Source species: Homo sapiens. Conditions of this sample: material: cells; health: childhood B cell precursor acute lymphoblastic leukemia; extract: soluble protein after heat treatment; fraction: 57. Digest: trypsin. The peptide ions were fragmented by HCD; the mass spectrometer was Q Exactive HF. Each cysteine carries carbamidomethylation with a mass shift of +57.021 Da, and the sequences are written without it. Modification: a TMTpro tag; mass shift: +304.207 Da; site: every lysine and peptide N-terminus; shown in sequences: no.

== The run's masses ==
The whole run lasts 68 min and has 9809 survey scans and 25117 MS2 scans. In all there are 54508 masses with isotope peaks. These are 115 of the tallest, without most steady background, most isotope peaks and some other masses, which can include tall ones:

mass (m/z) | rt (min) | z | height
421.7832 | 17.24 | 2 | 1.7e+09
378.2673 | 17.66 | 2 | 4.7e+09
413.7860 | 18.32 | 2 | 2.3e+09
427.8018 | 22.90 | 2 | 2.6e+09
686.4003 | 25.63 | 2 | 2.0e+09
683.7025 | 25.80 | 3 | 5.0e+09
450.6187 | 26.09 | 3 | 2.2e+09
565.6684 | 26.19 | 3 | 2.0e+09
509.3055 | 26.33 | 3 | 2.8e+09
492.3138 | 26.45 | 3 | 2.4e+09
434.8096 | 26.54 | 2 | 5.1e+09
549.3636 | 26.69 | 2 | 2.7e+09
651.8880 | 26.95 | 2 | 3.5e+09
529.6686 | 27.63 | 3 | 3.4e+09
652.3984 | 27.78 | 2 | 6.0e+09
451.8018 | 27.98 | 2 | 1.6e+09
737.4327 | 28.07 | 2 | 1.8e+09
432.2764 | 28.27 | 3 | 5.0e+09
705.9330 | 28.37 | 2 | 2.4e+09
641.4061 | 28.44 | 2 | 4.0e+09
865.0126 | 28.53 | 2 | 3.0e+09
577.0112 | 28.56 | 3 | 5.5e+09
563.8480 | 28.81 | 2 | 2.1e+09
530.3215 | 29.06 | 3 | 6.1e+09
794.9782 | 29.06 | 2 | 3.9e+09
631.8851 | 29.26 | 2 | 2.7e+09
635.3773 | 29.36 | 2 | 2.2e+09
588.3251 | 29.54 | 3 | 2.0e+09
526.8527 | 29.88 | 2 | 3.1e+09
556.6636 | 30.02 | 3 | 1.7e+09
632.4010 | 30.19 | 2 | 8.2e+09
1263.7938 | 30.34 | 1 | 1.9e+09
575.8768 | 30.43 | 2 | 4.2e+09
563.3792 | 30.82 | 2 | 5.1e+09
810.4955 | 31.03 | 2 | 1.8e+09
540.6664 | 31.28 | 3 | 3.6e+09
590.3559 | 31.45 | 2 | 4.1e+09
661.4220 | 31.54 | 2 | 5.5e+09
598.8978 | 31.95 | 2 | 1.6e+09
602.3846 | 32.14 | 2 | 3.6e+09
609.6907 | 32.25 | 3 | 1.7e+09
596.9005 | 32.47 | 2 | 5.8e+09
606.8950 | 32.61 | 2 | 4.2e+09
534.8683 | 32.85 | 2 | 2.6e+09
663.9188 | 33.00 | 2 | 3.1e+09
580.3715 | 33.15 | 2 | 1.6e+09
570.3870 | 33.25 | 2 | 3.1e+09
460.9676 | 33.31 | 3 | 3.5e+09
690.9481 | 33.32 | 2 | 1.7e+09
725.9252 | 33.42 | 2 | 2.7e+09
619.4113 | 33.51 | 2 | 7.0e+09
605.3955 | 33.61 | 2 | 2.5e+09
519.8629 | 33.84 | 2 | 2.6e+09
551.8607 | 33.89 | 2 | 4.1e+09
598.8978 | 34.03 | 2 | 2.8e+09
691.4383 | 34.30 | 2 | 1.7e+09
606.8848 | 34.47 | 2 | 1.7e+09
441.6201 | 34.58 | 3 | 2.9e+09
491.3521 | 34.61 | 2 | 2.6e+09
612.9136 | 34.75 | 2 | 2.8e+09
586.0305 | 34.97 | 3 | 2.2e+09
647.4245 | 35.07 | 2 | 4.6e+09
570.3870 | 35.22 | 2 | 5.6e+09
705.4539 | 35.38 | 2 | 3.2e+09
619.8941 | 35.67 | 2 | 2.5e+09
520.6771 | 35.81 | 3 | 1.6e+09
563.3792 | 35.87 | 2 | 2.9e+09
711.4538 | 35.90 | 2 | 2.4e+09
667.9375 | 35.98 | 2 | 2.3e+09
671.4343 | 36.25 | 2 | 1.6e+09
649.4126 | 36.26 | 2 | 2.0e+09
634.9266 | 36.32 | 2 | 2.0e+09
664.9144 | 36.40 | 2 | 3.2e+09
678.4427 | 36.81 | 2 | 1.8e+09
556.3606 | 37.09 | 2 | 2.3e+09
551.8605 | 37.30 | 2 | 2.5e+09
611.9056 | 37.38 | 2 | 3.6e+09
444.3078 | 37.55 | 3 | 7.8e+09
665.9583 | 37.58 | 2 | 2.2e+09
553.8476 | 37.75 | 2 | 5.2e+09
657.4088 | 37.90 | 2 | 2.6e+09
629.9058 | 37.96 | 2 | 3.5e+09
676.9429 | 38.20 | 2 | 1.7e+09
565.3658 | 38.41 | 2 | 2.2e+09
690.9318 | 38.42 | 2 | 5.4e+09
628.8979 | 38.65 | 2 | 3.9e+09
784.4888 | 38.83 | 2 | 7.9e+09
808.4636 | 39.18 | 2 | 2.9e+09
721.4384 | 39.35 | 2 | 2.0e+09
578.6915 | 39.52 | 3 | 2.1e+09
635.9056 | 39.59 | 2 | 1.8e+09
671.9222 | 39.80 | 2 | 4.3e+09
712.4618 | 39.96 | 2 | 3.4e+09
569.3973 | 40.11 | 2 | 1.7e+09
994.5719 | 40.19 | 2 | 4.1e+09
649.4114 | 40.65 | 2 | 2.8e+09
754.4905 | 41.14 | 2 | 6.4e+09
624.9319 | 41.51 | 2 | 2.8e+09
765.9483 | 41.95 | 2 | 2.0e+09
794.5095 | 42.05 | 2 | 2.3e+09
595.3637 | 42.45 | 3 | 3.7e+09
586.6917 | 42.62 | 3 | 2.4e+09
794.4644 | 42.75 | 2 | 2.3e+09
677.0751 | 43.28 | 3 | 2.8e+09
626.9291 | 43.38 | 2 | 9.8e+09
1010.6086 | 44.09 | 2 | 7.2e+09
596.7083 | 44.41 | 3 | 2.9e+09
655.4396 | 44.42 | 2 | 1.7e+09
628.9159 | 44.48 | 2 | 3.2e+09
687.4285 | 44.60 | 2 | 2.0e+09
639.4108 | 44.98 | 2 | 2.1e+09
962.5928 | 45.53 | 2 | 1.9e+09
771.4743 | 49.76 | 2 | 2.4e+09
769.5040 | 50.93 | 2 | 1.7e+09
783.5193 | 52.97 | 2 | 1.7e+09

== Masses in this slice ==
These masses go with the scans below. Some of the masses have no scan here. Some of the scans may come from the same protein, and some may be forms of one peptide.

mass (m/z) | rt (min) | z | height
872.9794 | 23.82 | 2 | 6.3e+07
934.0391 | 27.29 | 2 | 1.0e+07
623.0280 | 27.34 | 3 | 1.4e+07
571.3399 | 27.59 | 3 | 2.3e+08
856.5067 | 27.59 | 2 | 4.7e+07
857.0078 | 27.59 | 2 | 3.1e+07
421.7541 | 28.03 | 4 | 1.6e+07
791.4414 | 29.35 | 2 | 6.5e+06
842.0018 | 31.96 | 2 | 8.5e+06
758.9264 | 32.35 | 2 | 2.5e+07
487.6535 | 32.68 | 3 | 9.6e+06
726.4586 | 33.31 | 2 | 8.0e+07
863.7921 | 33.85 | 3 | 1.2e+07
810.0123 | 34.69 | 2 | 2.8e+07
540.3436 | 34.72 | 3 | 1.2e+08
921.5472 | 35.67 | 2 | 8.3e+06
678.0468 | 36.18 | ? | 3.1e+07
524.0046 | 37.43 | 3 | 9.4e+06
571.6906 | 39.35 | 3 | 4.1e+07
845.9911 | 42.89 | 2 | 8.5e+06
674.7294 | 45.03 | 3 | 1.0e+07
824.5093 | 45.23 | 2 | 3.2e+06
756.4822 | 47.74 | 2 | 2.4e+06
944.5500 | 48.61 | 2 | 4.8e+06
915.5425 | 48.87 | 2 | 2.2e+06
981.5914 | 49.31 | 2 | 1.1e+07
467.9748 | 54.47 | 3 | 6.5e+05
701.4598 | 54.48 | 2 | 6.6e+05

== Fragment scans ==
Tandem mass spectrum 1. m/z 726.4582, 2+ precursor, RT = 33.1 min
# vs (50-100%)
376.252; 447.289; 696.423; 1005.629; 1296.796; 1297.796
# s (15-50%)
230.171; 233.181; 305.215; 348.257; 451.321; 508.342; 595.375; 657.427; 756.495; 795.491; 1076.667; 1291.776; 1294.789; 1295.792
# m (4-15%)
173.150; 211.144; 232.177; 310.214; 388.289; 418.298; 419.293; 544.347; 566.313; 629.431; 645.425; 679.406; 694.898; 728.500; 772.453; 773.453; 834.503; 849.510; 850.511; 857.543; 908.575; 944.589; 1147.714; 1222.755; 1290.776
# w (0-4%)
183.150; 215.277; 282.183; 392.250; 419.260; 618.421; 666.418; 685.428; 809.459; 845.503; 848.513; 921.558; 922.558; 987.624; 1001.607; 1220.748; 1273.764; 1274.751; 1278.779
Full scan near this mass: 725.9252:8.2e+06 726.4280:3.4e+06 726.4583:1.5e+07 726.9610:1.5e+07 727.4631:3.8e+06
Fragment assignments: 183.15 (internal PL-CO), 211.14 (internal PL), 282.18 (internal APL), 305.22 (cleaved tag), 310.21 (internal PLV), 348.26 (a1), 376.25 (b1), 419.29 (a2), 447.29 (b2), 451.32 (y1), 508.34 (y2), 544.35 (b3), 595.38 (y3), 629.43 (a4), 657.43 (b4), 696.42 (y4), 728.50 (a5), 756.50 (b5), 795.49 (y5), 857.54 (b6), 908.58 (y6), 987.62 (y7-H2O), 1005.63 (y7), 1076.67 (y8)
Candidates: {"AAPLVTSGK": "firm"}

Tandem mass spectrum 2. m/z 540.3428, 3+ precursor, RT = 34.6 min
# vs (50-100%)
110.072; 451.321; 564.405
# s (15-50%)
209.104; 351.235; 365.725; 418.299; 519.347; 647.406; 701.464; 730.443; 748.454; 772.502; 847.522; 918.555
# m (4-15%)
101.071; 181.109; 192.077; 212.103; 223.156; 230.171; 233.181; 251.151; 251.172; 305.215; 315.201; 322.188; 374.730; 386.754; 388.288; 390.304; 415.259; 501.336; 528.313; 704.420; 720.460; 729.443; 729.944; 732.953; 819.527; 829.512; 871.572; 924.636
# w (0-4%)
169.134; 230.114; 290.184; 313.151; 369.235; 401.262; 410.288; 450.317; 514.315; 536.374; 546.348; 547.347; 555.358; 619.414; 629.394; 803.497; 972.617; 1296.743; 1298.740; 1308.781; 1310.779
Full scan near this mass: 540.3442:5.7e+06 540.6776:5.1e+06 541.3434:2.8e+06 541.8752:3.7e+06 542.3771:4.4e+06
Fragment assignments: 101.07 (imm. Q), 110.07 (imm. H), 181.11 (internal AH-CO), 209.10 (internal AH), 212.10 (internal TQ-H2O), 223.16 (internal HL-CO), 230.11 (internal TQ), 251.15 (internal HL), 305.22 (cleaved tag), 322.19 (internal AHL), 351.24 (y3^2), 386.75 (y4^2), 390.30 (a1), 418.30 (b1), 451.32 (y1), 501.34 (b2-H2O), 519.35 (b2), 528.31 (b7^2), 564.41 (y2), 619.41 (a3), 629.39 (b3-H2O), 647.41 (b3), 701.46 (y3), 720.46 (a4), 730.44 (b4-H2O), 748.45 (b4), 772.50 (y4), 819.53 (a5), 829.51 (b5-H2O), 847.52 (b5), 871.57 (y5), 918.56 (b6), 972.62 (y6)
Candidates: {"LTQTVAHLK": "firm"}

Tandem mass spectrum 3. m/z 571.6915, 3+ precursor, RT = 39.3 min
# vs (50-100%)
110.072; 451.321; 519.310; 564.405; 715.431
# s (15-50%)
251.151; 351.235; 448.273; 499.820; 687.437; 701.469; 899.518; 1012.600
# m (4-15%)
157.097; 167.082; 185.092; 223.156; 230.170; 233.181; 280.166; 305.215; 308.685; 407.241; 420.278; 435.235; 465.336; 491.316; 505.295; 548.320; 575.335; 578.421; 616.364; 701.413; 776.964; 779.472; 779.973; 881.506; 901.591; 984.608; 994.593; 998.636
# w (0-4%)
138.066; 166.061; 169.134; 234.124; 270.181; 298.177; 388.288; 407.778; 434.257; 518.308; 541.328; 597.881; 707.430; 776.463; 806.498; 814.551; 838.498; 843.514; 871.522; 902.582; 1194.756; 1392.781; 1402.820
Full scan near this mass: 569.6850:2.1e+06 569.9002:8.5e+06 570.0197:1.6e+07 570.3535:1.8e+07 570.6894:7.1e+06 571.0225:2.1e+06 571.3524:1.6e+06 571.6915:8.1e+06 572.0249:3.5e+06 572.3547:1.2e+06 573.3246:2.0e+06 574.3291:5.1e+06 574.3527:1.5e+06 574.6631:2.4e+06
Fragment assignments: 110.07 (imm. H), 157.10 (internal PS-CO), 167.08 (internal PS-H2O), 185.09 (internal PS), 223.16 (internal LH-CO), 251.15 (internal LH), 280.17 (internal PSL-H2O), 298.18 (internal PSL), 305.22 (cleaved tag), 351.24 (y3^2), 407.78 (y4^2), 420.28 (a1), 435.24 (internal PSLH), 448.27 (b1), 451.32 (y1), 491.32 (a2), 499.82 (y6^2), 519.31 (b2), 548.32 (internal PSLHL), 564.41 (y2), 575.34 (b8^2), 597.88 (y8^2), 616.36 (b3), 687.44 (a4), 701.47 (y3), 715.43 (b4), 814.55 (y4), 871.52 (a6), 881.51 (b6-H2O), 899.52 (b6), 984.61 (a7), 994.59 (b7-H2O), 998.64 (y6), 1012.60 (b7), 1194.76 (y8)
Candidates: {"E[Methyl]APVPSLHLK": "good"}

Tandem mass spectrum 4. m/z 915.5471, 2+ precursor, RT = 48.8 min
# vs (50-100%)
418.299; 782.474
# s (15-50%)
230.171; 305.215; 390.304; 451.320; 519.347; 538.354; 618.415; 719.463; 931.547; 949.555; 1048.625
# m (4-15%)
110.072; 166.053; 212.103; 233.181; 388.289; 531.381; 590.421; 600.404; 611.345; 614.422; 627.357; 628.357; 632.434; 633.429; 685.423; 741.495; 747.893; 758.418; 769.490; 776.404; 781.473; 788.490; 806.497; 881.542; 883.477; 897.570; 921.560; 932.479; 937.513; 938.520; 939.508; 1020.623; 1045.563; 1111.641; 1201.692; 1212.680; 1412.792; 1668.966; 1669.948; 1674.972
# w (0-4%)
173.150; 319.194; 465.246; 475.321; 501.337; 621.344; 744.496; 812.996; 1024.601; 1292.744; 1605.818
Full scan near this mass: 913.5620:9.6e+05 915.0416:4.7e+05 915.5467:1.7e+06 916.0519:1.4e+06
Fragment assignments: 305.22 (cleaved tag), 390.30 (a1), 418.30 (b1), 451.32 (y1), 501.34 (b2-H2O), 519.35 (b2), 538.35 (y2), 590.42 (a3), 600.40 (b3-H2O), 618.42 (b3), 685.42 (y3), 719.46 (b4), 782.47 (y4), 788.49 (b5-H2O), 806.50 (b5), 881.54 (y5), 921.56 (a6), 931.55 (b6-H2O), 949.56 (b6), 1020.62 (a7), 1024.60 (y6), 1048.63 (b7), 1111.64 (y7), 1212.68 (y8), 1292.74 (b9), 1412.79 (y10)
Candidates: {"ITVTSE[Methyl]VPFSK": "good"}

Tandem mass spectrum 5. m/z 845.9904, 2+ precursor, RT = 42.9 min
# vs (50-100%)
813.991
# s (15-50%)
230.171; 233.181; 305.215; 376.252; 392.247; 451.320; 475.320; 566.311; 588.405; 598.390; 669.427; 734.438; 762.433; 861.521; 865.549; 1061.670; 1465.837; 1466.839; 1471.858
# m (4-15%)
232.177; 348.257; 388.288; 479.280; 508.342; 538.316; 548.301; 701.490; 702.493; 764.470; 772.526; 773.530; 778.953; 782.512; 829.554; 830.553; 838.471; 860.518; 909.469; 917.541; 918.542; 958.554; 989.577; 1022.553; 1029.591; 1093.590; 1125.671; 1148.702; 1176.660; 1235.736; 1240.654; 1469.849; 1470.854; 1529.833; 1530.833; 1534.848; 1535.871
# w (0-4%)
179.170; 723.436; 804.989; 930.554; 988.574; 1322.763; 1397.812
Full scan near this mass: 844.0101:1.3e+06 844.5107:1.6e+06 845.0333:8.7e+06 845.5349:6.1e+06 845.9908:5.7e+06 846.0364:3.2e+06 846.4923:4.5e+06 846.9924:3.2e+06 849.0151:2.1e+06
Fragment assignments: 305.22 (cleaved tag), 392.25 (b1), 451.32 (y1), 479.28 (b2), 538.32 (a3), 548.30 (b3-H2O), 566.31 (b3), 598.39 (y2), 669.43 (y3), 734.44 (a5), 762.43 (b5), 782.51 (y4), 813.99 (precursor-CH4SO^2), 865.55 (y5-CH4SO), 909.47 (b6), 958.55 (b7-CH4SO), 1022.55 (b7), 1029.59 (b8-CH4SO), 1061.67 (y7-CH4SO), 1093.59 (b8), 1125.67 (y7), 1148.70 (y8-CH4SO), 1176.66 (b9-CH4SO), 1235.74 (y9-CH4SO), 1240.65 (b9)
Candidates: {"SSSPVM[Oxidation]LAFK": "firm"}

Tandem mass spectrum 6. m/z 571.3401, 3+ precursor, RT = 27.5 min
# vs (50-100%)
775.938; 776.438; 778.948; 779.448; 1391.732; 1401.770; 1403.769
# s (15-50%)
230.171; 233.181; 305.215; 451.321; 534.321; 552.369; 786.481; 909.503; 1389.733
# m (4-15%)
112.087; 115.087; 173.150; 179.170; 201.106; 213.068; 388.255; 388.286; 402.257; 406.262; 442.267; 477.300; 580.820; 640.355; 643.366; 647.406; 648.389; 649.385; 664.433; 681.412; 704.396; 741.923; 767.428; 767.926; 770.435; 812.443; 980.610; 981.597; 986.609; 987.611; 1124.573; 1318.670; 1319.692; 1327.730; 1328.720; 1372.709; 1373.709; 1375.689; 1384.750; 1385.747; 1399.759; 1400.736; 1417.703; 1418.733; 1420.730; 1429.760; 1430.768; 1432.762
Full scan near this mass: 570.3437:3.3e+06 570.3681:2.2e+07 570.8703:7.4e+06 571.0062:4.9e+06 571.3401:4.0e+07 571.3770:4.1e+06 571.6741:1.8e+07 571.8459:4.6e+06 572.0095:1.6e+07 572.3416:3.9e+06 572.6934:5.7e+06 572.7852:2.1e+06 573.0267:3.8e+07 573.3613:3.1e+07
Fragment assignments: 112.09 (imm. R-NH3), 305.22 (cleaved tag), 402.26 (b5^2), 406.26 (b1), 442.27 (b6-NH3^2), 451.32 (y1), 477.30 (b2), 534.32 (b3), 552.37 (y2), 580.82 (b8^2), 647.41 (b4), 681.41 (y3), 786.48 (b5-NH3), 909.50 (y5)
Candidates: {"TAGLRPMETK": "firm"}

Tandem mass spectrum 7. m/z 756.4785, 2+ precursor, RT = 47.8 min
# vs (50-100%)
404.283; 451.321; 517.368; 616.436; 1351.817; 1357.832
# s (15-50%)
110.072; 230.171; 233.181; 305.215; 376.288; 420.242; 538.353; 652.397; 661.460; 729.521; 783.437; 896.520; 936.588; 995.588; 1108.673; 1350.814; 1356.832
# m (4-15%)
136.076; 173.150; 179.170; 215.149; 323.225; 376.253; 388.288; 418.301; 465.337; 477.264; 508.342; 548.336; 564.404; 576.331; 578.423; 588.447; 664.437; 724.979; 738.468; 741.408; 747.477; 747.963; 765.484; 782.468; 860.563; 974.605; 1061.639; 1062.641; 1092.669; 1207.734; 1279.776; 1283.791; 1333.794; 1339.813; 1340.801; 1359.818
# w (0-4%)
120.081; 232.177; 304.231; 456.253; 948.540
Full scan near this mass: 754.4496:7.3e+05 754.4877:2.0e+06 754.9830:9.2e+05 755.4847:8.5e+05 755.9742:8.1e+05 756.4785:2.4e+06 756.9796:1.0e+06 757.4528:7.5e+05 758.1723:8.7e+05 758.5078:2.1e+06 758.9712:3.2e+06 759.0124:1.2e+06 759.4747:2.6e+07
Fragment assignments: 305.22 (cleaved tag), 376.29 (a1), 404.28 (b1), 451.32 (y1), 517.37 (b2), 538.35 (y2), 588.45 (a3), 616.44 (b3), 652.40 (y3), 729.52 (b4), 747.48 (precursor-H2O^2), 747.96 (precursor-NH3^2), 783.44 (y4), 860.56 (b5), 896.52 (y5), 974.61 (b6), 995.59 (y6), 1061.64 (b7), 1062.64 (b7 13C), 1108.67 (y7)
Candidates: {"VLVLMNSK": "firm"}

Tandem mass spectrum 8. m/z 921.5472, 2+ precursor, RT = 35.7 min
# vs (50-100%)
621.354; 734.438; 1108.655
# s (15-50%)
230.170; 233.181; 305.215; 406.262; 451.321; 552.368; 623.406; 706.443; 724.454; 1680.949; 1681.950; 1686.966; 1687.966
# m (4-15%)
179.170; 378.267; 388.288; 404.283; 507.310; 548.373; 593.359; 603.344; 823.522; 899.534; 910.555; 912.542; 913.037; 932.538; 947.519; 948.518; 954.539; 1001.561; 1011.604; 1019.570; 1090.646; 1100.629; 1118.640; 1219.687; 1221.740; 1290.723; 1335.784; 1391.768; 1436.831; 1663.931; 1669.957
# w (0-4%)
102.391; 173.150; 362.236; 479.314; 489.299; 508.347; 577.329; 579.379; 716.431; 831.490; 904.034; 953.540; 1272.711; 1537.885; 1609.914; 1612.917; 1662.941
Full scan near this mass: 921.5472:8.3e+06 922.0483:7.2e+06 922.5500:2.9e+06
Fragment assignments: 305.22 (cleaved tag), 378.27 (a1), 406.26 (b1), 451.32 (y1), 479.31 (a2), 489.30 (b2-H2O), 507.31 (b2), 552.37 (y2), 593.36 (a3), 603.34 (b3-H2O), 621.35 (b3), 623.41 (y3), 706.44 (y4-H2O), 716.43 (b4-H2O), 724.45 (y4), 734.44 (b4), 823.52 (y5), 831.49 (b5), 910.56 (y6), 912.54 (precursor-H2O^2), 913.04 (precursor-NH3^2), 932.54 (b6), 1001.56 (b7-H2O), 1011.60 (y7), 1019.57 (b7), 1090.65 (y8-H2O), 1100.63 (b8-H2O), 1108.66 (y8), 1118.64 (b8), 1219.69 (b9), 1221.74 (y9), 1272.71 (b10-H2O), 1290.72 (b10), 1335.78 (y10), 1391.77 (b11), 1436.83 (y11)
Candidates: {"TTNLPTSVTATK": "firm"}

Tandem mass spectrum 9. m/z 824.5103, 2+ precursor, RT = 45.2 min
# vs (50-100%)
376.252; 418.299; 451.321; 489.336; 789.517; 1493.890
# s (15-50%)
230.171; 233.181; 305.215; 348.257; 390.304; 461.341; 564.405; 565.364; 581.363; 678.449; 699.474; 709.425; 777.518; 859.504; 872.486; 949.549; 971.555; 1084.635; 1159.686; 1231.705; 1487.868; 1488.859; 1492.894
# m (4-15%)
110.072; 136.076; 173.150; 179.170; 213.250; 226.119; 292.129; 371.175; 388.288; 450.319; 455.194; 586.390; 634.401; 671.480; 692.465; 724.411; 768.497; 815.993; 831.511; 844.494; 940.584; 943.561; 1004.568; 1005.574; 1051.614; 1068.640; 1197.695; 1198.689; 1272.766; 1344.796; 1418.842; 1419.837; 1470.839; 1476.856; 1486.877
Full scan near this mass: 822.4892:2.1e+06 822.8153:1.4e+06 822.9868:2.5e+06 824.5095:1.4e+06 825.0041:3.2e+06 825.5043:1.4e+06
Fragment assignments: 226.12 (internal PQ), 305.22 (cleaved tag), 348.26 (a1), 371.18 (internal PLC), 376.25 (b1), 451.32 (y1), 461.34 (a2), 489.34 (b2), 564.41 (y2), 586.39 (b3), 671.48 (a4), 692.47 (y3), 699.47 (b4), 789.52 (y4), 815.99 (precursor-NH3^2), 831.51 (a5), 859.50 (b5), 949.55 (y5), 1159.69 (y7), 1197.70 (b8), 1198.69 (b8 13C), 1272.77 (y8)
Candidates: {"ALPLCPQLK": "firm"}

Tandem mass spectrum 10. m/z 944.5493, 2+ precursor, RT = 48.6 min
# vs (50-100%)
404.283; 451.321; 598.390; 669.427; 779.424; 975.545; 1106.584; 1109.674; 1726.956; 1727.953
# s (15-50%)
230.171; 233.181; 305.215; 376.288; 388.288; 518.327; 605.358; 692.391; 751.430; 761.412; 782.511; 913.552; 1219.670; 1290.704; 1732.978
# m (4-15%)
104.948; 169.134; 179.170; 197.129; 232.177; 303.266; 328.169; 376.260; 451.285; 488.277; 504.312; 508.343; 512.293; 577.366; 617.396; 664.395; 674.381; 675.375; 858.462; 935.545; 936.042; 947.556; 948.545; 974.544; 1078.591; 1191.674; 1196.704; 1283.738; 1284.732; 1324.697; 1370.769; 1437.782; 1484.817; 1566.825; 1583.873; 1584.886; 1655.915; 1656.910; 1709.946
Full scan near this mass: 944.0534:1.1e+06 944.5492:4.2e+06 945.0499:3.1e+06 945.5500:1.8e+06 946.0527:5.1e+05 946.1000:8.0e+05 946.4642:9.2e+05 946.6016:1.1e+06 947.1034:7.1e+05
Compared with scan 5, this peptide measures about 197.12 Da heavier. The peaks in common include scan 5's y1, y2, y3 and y4. Shifted by that mass: that scan's b6 to 1106.58 (b8 here), b7 to 1219.67 (b9 here), b8 to 1290.70 (b10 here), b9 to 1437.78 (b11 here).
Fragment assignments: 169.13 (internal PV-CO), 197.13 (internal PV), 305.22 (cleaved tag), 328.17 (internal PVM), 376.29 (a1), 404.28 (b1), 451.32 (y1), 512.29 (internal PVMLA), 518.33 (b2), 577.37 (a3), 598.39 (y2), 605.36 (b3), 664.40 (a4), 669.43 (y3), 674.38 (b4-H2O), 692.39 (b4), 751.43 (a5), 761.41 (b5-H2O), 779.42 (b5), 782.51 (y4), 858.46 (b6-H2O), 913.55 (y5), 935.55 (precursor-H2O^2), 936.04 (precursor-NH3^2), 947.56 (a7), 975.55 (b7), 1078.59 (a8), 1106.58 (b8), 1109.67 (y7), 1191.67 (a9), 1196.70 (y8), 1219.67 (b9), 1283.74 (y9), 1284.73 (y9 13C), 1290.70 (b10), 1370.77 (y10), 1437.78 (b11), 1484.82 (y11)
Candidates: {"VNSSSPVMLAFK": "firm"}

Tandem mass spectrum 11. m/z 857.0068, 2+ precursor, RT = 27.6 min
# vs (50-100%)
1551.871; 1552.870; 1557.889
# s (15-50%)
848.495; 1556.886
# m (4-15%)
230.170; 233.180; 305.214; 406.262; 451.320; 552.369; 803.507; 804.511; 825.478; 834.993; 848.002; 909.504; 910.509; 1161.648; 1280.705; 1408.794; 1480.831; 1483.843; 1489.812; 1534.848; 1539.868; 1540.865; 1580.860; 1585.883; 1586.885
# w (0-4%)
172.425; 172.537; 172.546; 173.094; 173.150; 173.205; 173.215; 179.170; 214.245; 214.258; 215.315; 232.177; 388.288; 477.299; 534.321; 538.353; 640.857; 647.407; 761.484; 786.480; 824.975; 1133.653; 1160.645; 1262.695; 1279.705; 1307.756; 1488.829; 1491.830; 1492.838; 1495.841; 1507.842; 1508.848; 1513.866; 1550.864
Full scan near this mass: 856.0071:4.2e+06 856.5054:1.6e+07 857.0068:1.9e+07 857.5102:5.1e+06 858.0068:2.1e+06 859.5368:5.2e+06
Fragment assignments: 305.21 (cleaved tag), 406.26 (b1), 451.32 (y1), 477.30 (b2), 534.32 (b3), 552.37 (y2), 647.41 (b4), 786.48 (b5-NH3), 803.51 (b5), 804.51 (b5 13C), 909.50 (y5), 910.51 (y5 13C), 1160.65 (b8), 1161.65 (b8 13C)
Candidates: {"TAGLRPMETK picked at isotope +1": "good"}

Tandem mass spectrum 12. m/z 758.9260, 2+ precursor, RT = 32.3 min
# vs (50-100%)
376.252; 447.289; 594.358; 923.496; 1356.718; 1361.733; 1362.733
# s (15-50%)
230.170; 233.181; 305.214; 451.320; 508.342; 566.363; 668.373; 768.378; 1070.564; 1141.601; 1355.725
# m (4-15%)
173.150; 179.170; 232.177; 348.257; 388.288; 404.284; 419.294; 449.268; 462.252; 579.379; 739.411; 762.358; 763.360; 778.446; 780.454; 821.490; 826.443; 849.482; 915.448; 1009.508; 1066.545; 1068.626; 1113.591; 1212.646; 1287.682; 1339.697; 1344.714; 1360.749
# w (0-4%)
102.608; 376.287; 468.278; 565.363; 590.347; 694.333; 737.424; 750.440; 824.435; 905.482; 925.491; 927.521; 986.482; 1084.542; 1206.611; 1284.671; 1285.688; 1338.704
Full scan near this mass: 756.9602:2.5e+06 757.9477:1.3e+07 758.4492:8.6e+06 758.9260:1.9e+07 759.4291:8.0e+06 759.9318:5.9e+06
Fragment assignments: 305.21 (cleaved tag), 348.26 (a1), 376.25 (b1), 419.29 (a2), 447.29 (b2), 451.32 (y1), 462.25 (y6^2), 508.34 (y2), 566.36 (a3), 594.36 (b3), 668.37 (y3), 739.41 (y4), 778.45 (b5), 821.49 (a6), 826.44 (y5), 849.48 (b6), 905.48 (y6-H2O), 923.50 (y6), 1009.51 (b7), 1070.56 (y7), 1141.60 (y8)
Candidates: {"AAFPSACGK": "firm"}

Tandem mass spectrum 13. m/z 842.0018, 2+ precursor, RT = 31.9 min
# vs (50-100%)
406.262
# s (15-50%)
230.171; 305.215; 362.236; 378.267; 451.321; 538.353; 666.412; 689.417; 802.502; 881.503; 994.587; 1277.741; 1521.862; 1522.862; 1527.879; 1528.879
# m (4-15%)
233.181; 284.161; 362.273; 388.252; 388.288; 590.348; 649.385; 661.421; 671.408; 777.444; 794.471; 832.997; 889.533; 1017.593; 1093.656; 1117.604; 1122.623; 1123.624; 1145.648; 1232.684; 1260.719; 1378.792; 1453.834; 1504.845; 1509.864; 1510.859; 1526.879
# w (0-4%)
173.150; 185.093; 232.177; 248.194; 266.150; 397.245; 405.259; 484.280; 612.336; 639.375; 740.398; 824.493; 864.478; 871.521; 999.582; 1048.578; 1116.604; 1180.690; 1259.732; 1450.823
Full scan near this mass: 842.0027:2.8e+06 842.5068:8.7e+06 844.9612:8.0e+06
Fragment assignments: 185.09 (internal PS), 266.15 (internal PSV-H2O), 284.16 (internal PSV), 305.22 (cleaved tag), 378.27 (a1), 397.25 (internal PSVL), 406.26 (b1), 451.32 (y1), 484.28 (internal PSVLS), 538.35 (y2), 590.35 (b3), 612.34 (internal PSVLSQ), 639.38 (y9^2), 649.39 (y3-NH3), 661.42 (a4), 666.41 (y3), 671.41 (b4-H2O), 689.42 (b4), 777.44 (y4-NH3), 794.47 (y4), 802.50 (b5), 833.00 (precursor-H2O^2), 864.48 (y5-NH3), 871.52 (b6-H2O), 881.50 (y5), 889.53 (b6), 994.59 (y6), 999.58 (b7-H2O), 1017.59 (b7), 1093.66 (y7), 1145.65 (b8), 1180.69 (y8), 1232.68 (b9), 1259.73 (y9-H2O), 1260.72 (y9-NH3), 1277.74 (y9)
Candidates: {"TPSVLSQQSK": "firm"}

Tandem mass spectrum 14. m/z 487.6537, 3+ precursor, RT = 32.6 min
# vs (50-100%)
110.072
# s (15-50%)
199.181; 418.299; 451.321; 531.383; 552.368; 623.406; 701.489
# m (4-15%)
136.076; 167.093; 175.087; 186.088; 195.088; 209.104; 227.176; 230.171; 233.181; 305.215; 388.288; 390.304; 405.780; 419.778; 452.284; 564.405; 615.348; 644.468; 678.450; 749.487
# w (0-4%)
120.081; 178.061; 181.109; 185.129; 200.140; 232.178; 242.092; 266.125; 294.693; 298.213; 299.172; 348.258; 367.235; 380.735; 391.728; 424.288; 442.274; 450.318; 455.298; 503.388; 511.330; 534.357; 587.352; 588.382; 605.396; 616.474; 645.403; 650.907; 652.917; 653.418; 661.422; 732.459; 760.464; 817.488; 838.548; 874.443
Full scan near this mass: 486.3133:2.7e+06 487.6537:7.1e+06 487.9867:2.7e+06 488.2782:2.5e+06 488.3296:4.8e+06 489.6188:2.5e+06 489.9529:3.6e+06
Fragment assignments: 110.07 (imm. H), 167.09 (internal GH-CO), 181.11 (internal HA-CO), 195.09 (internal GH), 199.18 (internal LL-CO), 209.10 (internal HA), 227.18 (internal LL), 266.13 (internal GHA), 305.22 (cleaved tag), 380.74 (y4^2), 390.30 (a1), 418.30 (b1), 419.78 (b5^2), 451.32 (y1), 455.30 (b6^2), 503.39 (a2), 531.38 (b2), 534.36 (y2-H2O), 552.37 (y2), 605.40 (y3-H2O), 616.47 (a3), 623.41 (y3), 644.47 (b3), 701.49 (b4), 760.46 (y4), 817.49 (y5), 838.55 (b5)
Candidates: {"ILLGHATK": "firm"}

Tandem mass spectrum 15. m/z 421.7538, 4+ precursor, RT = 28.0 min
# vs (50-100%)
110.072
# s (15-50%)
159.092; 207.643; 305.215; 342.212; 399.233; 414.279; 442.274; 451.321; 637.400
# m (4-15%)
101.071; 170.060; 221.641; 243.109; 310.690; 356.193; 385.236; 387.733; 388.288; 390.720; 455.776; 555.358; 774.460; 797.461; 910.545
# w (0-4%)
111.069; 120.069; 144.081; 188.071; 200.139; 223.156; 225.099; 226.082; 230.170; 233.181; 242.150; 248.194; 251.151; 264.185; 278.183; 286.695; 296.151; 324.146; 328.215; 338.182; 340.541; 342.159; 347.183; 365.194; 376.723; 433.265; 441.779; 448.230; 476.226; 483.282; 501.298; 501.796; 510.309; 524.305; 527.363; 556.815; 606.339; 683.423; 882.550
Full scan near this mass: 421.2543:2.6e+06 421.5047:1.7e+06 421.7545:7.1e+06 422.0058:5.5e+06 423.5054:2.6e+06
Fragment assignments: 101.07 (imm. Q), 110.07 (imm. H), 159.09 (imm. W), 221.64 (b1^2), 242.15 (internal LQ), 243.11 (internal QN), 251.15 (y5^4), 278.18 (b2^2), 296.15 (internal HW-CO), 305.22 (cleaved tag), 310.69 (y2-NH3^2), 324.15 (internal HW), 342.21 (b3^2), 356.19 (internal LQN), 365.19 (internal NLH), 387.73 (y3^2), 390.72 (b4-NH3^2), 399.23 (b4^2), 414.28 (a1), 442.27 (b1), 451.32 (y1), 455.78 (b5^2), 501.30 (y5^2), 524.31 (b6^2), 527.36 (a2), 555.36 (b2), 556.82 (y6-NH3^2), 637.40 (y2), 683.42 (b3), 774.46 (y3), 797.46 (b4), 882.55 (a5), 910.55 (b5)
Candidates: {"HLQNLHWK": "firm"}

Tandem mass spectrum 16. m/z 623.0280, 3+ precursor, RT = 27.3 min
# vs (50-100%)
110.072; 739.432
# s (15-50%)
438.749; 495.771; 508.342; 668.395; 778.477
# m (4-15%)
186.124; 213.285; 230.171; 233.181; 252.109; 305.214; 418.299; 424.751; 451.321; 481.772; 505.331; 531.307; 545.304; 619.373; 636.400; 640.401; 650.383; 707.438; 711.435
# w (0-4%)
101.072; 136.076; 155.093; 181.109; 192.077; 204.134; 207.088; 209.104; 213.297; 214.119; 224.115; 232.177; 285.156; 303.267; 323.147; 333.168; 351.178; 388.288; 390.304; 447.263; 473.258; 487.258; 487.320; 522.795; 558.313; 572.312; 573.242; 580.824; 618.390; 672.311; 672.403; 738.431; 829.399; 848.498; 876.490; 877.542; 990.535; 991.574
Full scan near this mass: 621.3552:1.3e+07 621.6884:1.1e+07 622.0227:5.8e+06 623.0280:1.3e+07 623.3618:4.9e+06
Fragment assignments: 101.07 (imm. Q), 110.07 (imm. H), 136.08 (imm. Y), 181.11 (internal AH-CO), 186.12 (internal NV-CO), 209.10 (internal AH), 214.12 (internal NV), 224.12 (internal HN-CO), 252.11 (internal HN), 285.16 (internal NVA), 305.21 (cleaved tag), 323.15 (internal AHN), 351.18 (internal HNV), 390.30 (a1), 418.30 (b1), 438.75 (b5^2), 451.32 (y1), 487.26 (b6-NH3^2), 487.32 (b2-H2O), 495.77 (b6^2), 505.33 (b2), 508.34 (y2), 545.30 (b7^2), 572.31 (b8-NH3^2), 580.82 (b8^2), 618.39 (y3-H2O), 619.37 (y3-NH3), 636.40 (y3), 640.40 (a3), 650.38 (b3-H2O), 668.40 (b3), 707.44 (y4), 711.44 (a4), 739.43 (b4), 778.48 (y5), 848.50 (a5), 876.49 (b5), 877.54 (y6), 990.54 (b6)
Candidates: {"ISYAHNVAAQGK": "firm"}

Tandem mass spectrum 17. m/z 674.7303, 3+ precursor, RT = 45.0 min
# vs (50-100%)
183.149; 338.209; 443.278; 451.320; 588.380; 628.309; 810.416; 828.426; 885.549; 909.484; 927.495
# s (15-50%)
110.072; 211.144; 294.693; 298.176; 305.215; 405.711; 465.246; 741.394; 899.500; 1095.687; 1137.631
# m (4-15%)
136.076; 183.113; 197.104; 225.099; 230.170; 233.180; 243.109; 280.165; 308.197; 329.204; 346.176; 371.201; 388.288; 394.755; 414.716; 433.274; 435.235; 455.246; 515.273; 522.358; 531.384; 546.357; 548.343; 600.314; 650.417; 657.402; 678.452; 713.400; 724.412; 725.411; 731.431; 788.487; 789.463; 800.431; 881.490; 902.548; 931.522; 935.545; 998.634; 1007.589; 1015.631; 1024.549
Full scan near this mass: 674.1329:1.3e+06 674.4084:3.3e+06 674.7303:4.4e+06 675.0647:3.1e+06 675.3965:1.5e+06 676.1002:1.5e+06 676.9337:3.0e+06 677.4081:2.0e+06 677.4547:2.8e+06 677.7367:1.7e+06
Fragment assignments: 110.07 (imm. H), 136.08 (imm. Y), 183.15 (internal PL-CO), 197.10 (internal SH-CO), 211.14 (internal PL), 225.10 (internal SH), 280.17 (internal PIS-H2O), 294.69 (y2^2), 298.18 (internal PIS), 305.22 (cleaved tag), 308.20 (internal PLP), 329.20 (y3-H2O^2), 338.21 (y3^2), 394.76 (y4^2), 435.24 (internal PISH), 443.28 (y5^2), 451.32 (y1), 465.25 (b1), 548.34 (y7^2), 588.38 (y2), 600.31 (a2), 628.31 (b2), 657.40 (y3-H2O), 713.40 (a3), 741.39 (b3), 800.43 (a4), 810.42 (b4-H2O), 828.43 (b4), 885.55 (y5), 899.50 (a5), 909.48 (b5-H2O), 927.50 (b5), 998.63 (y6), 1024.55 (b6), 1095.69 (y7), 1137.63 (b7)
Candidates: {"CYLSVPLPISHK": "firm"}

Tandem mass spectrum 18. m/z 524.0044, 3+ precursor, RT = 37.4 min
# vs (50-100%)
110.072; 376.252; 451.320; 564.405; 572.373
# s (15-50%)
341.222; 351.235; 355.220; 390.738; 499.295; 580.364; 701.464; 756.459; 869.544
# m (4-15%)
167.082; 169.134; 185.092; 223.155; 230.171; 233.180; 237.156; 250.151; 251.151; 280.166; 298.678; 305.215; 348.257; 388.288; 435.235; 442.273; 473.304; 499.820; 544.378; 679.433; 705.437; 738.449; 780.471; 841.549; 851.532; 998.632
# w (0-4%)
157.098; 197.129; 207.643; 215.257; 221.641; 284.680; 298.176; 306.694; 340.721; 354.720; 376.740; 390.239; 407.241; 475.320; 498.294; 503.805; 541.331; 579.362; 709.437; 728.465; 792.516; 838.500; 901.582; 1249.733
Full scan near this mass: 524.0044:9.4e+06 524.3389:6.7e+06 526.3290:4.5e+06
Relative to scan 3, this peptide measures about 143.06 Da lighter. The peaks in common include that scan's y1, y2, y3, y3^2, y6 and y6^2. Shifted by that mass: that scan's b2 to 376.25 (b1 here), b3 to 473.30 (b2 here), b4 to 572.37 (b3 here), b6 to 756.46 (b5 here), b7 to 869.54 (b6 here).
Fragment assignments: 110.07 (imm. H), 157.10 (internal PS-CO), 167.08 (internal PS-H2O), 169.13 (internal PV-CO), 185.09 (internal PS), 197.13 (internal PV), 223.16 (internal LH-CO), 251.15 (internal LH), 280.17 (internal PSL-H2O), 298.18 (internal PSL), 305.22 (cleaved tag), 348.26 (a1), 351.24 (y3^2), 376.25 (b1), 435.24 (internal PSLH), 451.32 (y1), 473.30 (b2), 499.82 (y6^2), 503.81 (b7^2), 544.38 (a3), 564.41 (y2), 572.37 (b3), 701.46 (y3), 728.47 (a5), 738.45 (b5-H2O), 756.46 (b5), 841.55 (a6), 851.53 (b6-H2O), 869.54 (b6), 901.58 (y5), 998.63 (y6)
Candidates: {"APVPSLHLK": "firm"}

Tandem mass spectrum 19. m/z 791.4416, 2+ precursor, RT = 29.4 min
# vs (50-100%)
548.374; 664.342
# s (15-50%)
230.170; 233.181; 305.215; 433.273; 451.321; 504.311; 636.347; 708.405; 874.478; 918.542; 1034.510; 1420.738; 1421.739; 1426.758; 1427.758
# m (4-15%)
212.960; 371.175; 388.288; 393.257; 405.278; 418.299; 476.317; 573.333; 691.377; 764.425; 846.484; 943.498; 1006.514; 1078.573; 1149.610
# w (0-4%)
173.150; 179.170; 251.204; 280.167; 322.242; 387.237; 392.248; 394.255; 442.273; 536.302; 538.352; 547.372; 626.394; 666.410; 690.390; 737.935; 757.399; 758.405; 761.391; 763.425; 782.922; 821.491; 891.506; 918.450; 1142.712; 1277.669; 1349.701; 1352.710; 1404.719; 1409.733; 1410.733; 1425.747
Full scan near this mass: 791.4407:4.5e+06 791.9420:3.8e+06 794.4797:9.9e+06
Fragment assignments: 305.22 (cleaved tag), 371.18 (internal CPL), 405.28 (a1), 433.27 (b1), 451.32 (y1), 476.32 (a2), 504.31 (b2), 548.37 (y2), 636.35 (a3), 664.34 (b3), 690.39 (y3-H2O), 691.38 (y3-NH3), 708.41 (y3), 761.39 (b4), 782.92 (precursor-NH3^2), 821.49 (y4), 846.48 (a5), 874.48 (b5), 918.54 (y5), 1006.51 (a6), 1034.51 (b6), 1078.57 (y6), 1149.61 (y7)
Candidates: {"QACPLCPK": "firm"}

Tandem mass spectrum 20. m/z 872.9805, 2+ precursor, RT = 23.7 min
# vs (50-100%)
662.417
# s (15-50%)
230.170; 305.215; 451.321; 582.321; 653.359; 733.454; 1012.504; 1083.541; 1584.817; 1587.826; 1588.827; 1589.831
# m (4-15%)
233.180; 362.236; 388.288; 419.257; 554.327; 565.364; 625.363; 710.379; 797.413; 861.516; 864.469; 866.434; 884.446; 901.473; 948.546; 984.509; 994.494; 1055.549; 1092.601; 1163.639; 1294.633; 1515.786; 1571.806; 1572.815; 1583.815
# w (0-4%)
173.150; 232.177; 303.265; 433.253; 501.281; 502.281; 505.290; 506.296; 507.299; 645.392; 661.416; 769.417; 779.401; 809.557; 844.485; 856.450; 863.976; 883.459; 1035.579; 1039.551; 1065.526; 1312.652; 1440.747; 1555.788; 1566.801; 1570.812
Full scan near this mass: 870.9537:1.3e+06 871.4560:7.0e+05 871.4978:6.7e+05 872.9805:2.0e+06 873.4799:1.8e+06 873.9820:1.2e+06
Fragment assignments: 305.22 (cleaved tag), 362.24 (b1), 419.26 (b2), 451.32 (y1), 554.33 (a3), 565.36 (y2), 582.32 (b3), 625.36 (a4), 645.39 (y3-NH3), 653.36 (b4), 662.42 (y3), 710.38 (b5), 733.45 (y4), 769.42 (a6), 779.40 (b6-H2O), 797.41 (b6), 844.49 (y5-NH3), 856.45 (a7), 861.52 (y5), 863.98 (precursor-H2O^2), 864.47 (precursor-NH3^2), 866.43 (b7-H2O), 884.45 (b7), 948.55 (y6), 984.51 (a8), 994.49 (b8-H2O), 1012.50 (b8), 1035.58 (y7), 1055.55 (a9), 1065.53 (b9-H2O), 1083.54 (b9), 1092.60 (y8), 1163.64 (y9), 1294.63 (b11)
Candidates: {"GGYAGSSQAPNK": "firm"}

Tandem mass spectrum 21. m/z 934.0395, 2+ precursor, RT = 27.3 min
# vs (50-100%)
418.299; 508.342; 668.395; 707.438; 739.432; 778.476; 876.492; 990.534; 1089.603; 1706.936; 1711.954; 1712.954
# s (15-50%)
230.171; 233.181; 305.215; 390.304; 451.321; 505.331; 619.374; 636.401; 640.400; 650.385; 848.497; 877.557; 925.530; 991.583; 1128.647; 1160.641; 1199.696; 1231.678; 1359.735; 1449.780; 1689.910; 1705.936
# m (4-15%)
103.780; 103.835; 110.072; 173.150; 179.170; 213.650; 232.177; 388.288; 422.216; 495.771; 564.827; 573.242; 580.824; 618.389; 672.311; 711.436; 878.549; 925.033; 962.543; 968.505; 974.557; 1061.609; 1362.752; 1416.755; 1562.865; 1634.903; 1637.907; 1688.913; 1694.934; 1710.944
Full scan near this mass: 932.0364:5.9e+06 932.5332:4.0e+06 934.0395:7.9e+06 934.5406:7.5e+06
The same neutral mass as scan 16, at another charge and at about the same time. Shared peaks include that scan's b6, b6^2, b8^2, y1, y2, y3, y4 and y5.
Fragment assignments: 110.07 (imm. H), 305.22 (cleaved tag), 390.30 (a1), 418.30 (b1), 422.22 (internal AHNV), 451.32 (y1), 495.77 (b6^2), 505.33 (b2), 508.34 (y2), 564.83 (y8^2), 580.82 (b8^2), 618.39 (y3-H2O), 619.37 (y3-NH3), 636.40 (y3), 640.40 (a3), 650.39 (b3-H2O), 668.40 (b3), 707.44 (y4), 711.44 (a4), 739.43 (b4), 778.48 (y5), 848.50 (a5), 876.49 (b5), 925.03 (precursor-H2O^2), 925.53 (precursor-NH3^2), 962.54 (a6), 974.56 (y7-NH3), 990.53 (b6), 991.58 (y7), 1061.61 (a7), 1089.60 (b7), 1128.65 (y8), 1160.64 (b8), 1231.68 (b9), 1359.74 (b10), 1362.75 (y10), 1416.76 (b11), 1449.78 (y11)
Candidates: {"ISYAHNVAAQGK": "firm"}

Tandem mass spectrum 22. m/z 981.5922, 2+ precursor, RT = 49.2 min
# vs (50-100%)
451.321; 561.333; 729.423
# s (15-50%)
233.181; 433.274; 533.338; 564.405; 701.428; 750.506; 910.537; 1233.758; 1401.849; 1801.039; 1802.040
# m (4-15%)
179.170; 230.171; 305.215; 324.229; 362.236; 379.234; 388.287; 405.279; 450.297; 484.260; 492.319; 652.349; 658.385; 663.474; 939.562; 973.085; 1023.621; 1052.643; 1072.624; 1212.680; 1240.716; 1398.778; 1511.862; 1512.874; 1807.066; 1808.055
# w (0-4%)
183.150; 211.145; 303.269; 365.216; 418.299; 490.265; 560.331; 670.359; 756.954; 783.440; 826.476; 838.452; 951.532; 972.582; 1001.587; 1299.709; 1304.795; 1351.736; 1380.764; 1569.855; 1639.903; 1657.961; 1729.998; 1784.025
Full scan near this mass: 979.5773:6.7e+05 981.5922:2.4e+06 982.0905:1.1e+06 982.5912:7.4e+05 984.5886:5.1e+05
Fragment assignments: 183.15 (internal PL-CO), 211.15 (internal PL), 305.22 (cleaved tag), 324.23 (internal PLL), 362.24 (b1), 379.23 (internal PAPL), 405.28 (a2), 433.27 (b2), 451.32 (y1), 484.26 (internal PLLC), 492.32 (internal PAPLL), 533.34 (a3), 561.33 (b3), 564.41 (y2), 652.35 (internal PAPLLC), 658.39 (b4), 663.47 (y3), 670.36 (internal PLLCSV), 701.43 (y10^2), 729.42 (b5), 750.51 (y4), 826.48 (b6), 910.54 (y5), 939.56 (b7), 972.58 (precursor-H2O^2), 973.09 (precursor-NH3^2), 1023.62 (y6), 1052.64 (b8), 1212.68 (b9), 1233.76 (y8), 1299.71 (b10), 1304.80 (y9), 1380.76 (b11-H2O), 1398.78 (b11), 1401.85 (y10), 1511.86 (b12), 1512.87 (y11-NH3)
Candidates: {"GAQPAPLLCSVLK": "firm"}

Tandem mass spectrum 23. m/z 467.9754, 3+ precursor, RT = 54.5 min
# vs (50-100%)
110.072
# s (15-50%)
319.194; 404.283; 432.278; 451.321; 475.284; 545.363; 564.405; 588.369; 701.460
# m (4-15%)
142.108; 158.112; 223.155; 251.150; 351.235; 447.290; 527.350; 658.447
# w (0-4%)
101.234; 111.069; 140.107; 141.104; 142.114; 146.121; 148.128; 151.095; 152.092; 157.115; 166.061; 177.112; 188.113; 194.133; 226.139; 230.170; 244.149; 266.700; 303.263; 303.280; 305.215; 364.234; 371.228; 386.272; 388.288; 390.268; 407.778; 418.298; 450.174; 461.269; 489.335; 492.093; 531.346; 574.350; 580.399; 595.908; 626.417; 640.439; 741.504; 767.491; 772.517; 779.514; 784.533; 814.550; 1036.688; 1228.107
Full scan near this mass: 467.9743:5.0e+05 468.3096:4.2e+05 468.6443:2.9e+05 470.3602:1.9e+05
Compared with scan 18, this peptide measures about 168.09 Da lighter. The peaks in common include that scan's y1, y2 and y3^2. Shifted by that mass: that scan's b3 to 404.28 (b1 here), b5 to 588.37 (b3 here), b6 to 701.46 (b4 here).
Fragment assignments: 110.07 (imm. H), 223.16 (internal LH-CO), 251.15 (internal LH), 305.22 (cleaved tag), 351.24 (y3^2), 364.23 (internal LHL), 404.28 (b1), 407.78 (y4^2), 451.32 (y1), 564.41 (y2), 588.37 (b3), 701.46 (b4), 814.55 (y4)
Candidates: {"VPSLHLK": "good"}

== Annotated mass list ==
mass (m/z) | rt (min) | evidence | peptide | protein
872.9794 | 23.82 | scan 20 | GGYAGSSQAPNK | UBAP2
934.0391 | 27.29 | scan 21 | ISYAHNVAAQGK | GDI1
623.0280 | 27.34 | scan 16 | ISYAHNVAAQGK | GDI1
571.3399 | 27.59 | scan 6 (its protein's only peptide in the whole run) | TAGLRPMETK | NMT1 (rests on one peptide)
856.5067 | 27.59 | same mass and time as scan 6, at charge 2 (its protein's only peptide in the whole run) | TAGLRPMETK | NMT1 (rests on one peptide)
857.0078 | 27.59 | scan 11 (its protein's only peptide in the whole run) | TAGLRPMETK picked at isotope +1 | NMT1 (rests on one peptide)
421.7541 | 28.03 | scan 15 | HLQNLHWK | TRMT1L
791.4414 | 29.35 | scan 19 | QACPLCPK | TRMT1L
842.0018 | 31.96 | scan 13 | TPSVLSQQSK | BLTP3B
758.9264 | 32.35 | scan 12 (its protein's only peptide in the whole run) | AAFPSACGK | PCK2 (or a close relative) (rests on one peptide)
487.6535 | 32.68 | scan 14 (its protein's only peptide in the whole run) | ILLGHATK | EHMT2 (rests on one peptide)
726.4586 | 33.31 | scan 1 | AAPLVTSGK | UBAP2
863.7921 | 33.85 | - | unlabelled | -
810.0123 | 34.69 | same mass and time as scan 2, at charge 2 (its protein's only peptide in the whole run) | LTQTVAHLK | ISG15 (rests on one peptide)
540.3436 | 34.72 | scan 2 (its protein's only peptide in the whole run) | LTQTVAHLK | ISG15 (rests on one peptide)
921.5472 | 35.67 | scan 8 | TTNLPTSVTATK | PPP4R3B
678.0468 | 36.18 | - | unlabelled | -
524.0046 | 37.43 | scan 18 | APVPSLHLK | ADISSP
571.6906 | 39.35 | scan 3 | E[Methyl]APVPSLHLK | ADISSP
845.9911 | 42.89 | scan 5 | SSSPVM[Oxidation]LAFK | TSNAX
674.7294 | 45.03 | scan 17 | CYLSVPLPISHK | USP11
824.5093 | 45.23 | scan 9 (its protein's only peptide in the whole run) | ALPLCPQLK | NLRC5 (rests on one peptide)
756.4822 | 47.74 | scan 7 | VLVLMNSK | PPP4R3B
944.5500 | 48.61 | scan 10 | VNSSSPVMLAFK | TSNAX
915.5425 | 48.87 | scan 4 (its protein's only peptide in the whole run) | ITVTSE[Methyl]VPFSK | RPL22 (rests on one peptide)
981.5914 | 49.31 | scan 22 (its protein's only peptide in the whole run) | GAQPAPLLCSVLK | LRRC41 (rests on one peptide)
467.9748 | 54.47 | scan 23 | VPSLHLK | ADISSP
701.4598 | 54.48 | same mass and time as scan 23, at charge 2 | VPSLHLK | ADISSP

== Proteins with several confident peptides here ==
- Scans 1 and 20: 2 peptides of Ubiquitin-associated protein 2 (UBAP2, Q5T6F2). These scans cover residues 784-792 and 982-993 of its 1119 residues.
- Scans 3, 18 and 23: 3 peptides of Adipose-secreted signaling protein (ADISSP, Q9GZN8). These scans cover residues 82-91 of its 174 residues.
- Scans 5 and 10: 2 peptides of Translin-associated protein X (TSNAX, Q99598). These scans cover residues 29-40 of its 290 residues.
- Scans 7 and 8: 2 peptides of Serine/threonine-protein phosphatase 4 regulatory subunit 3B (PPP4R3B, Q5MIZ7). These scans cover residues 575-582 and 807-818 of its 849 residues.
- Scans 15 and 19: 2 peptides of tRNA (guanine(27)-N(2))-dimethyltransferase (TRMT1L, Q7Z2T5). These scans cover residues 119-126 and 140-147 of its 733 residues.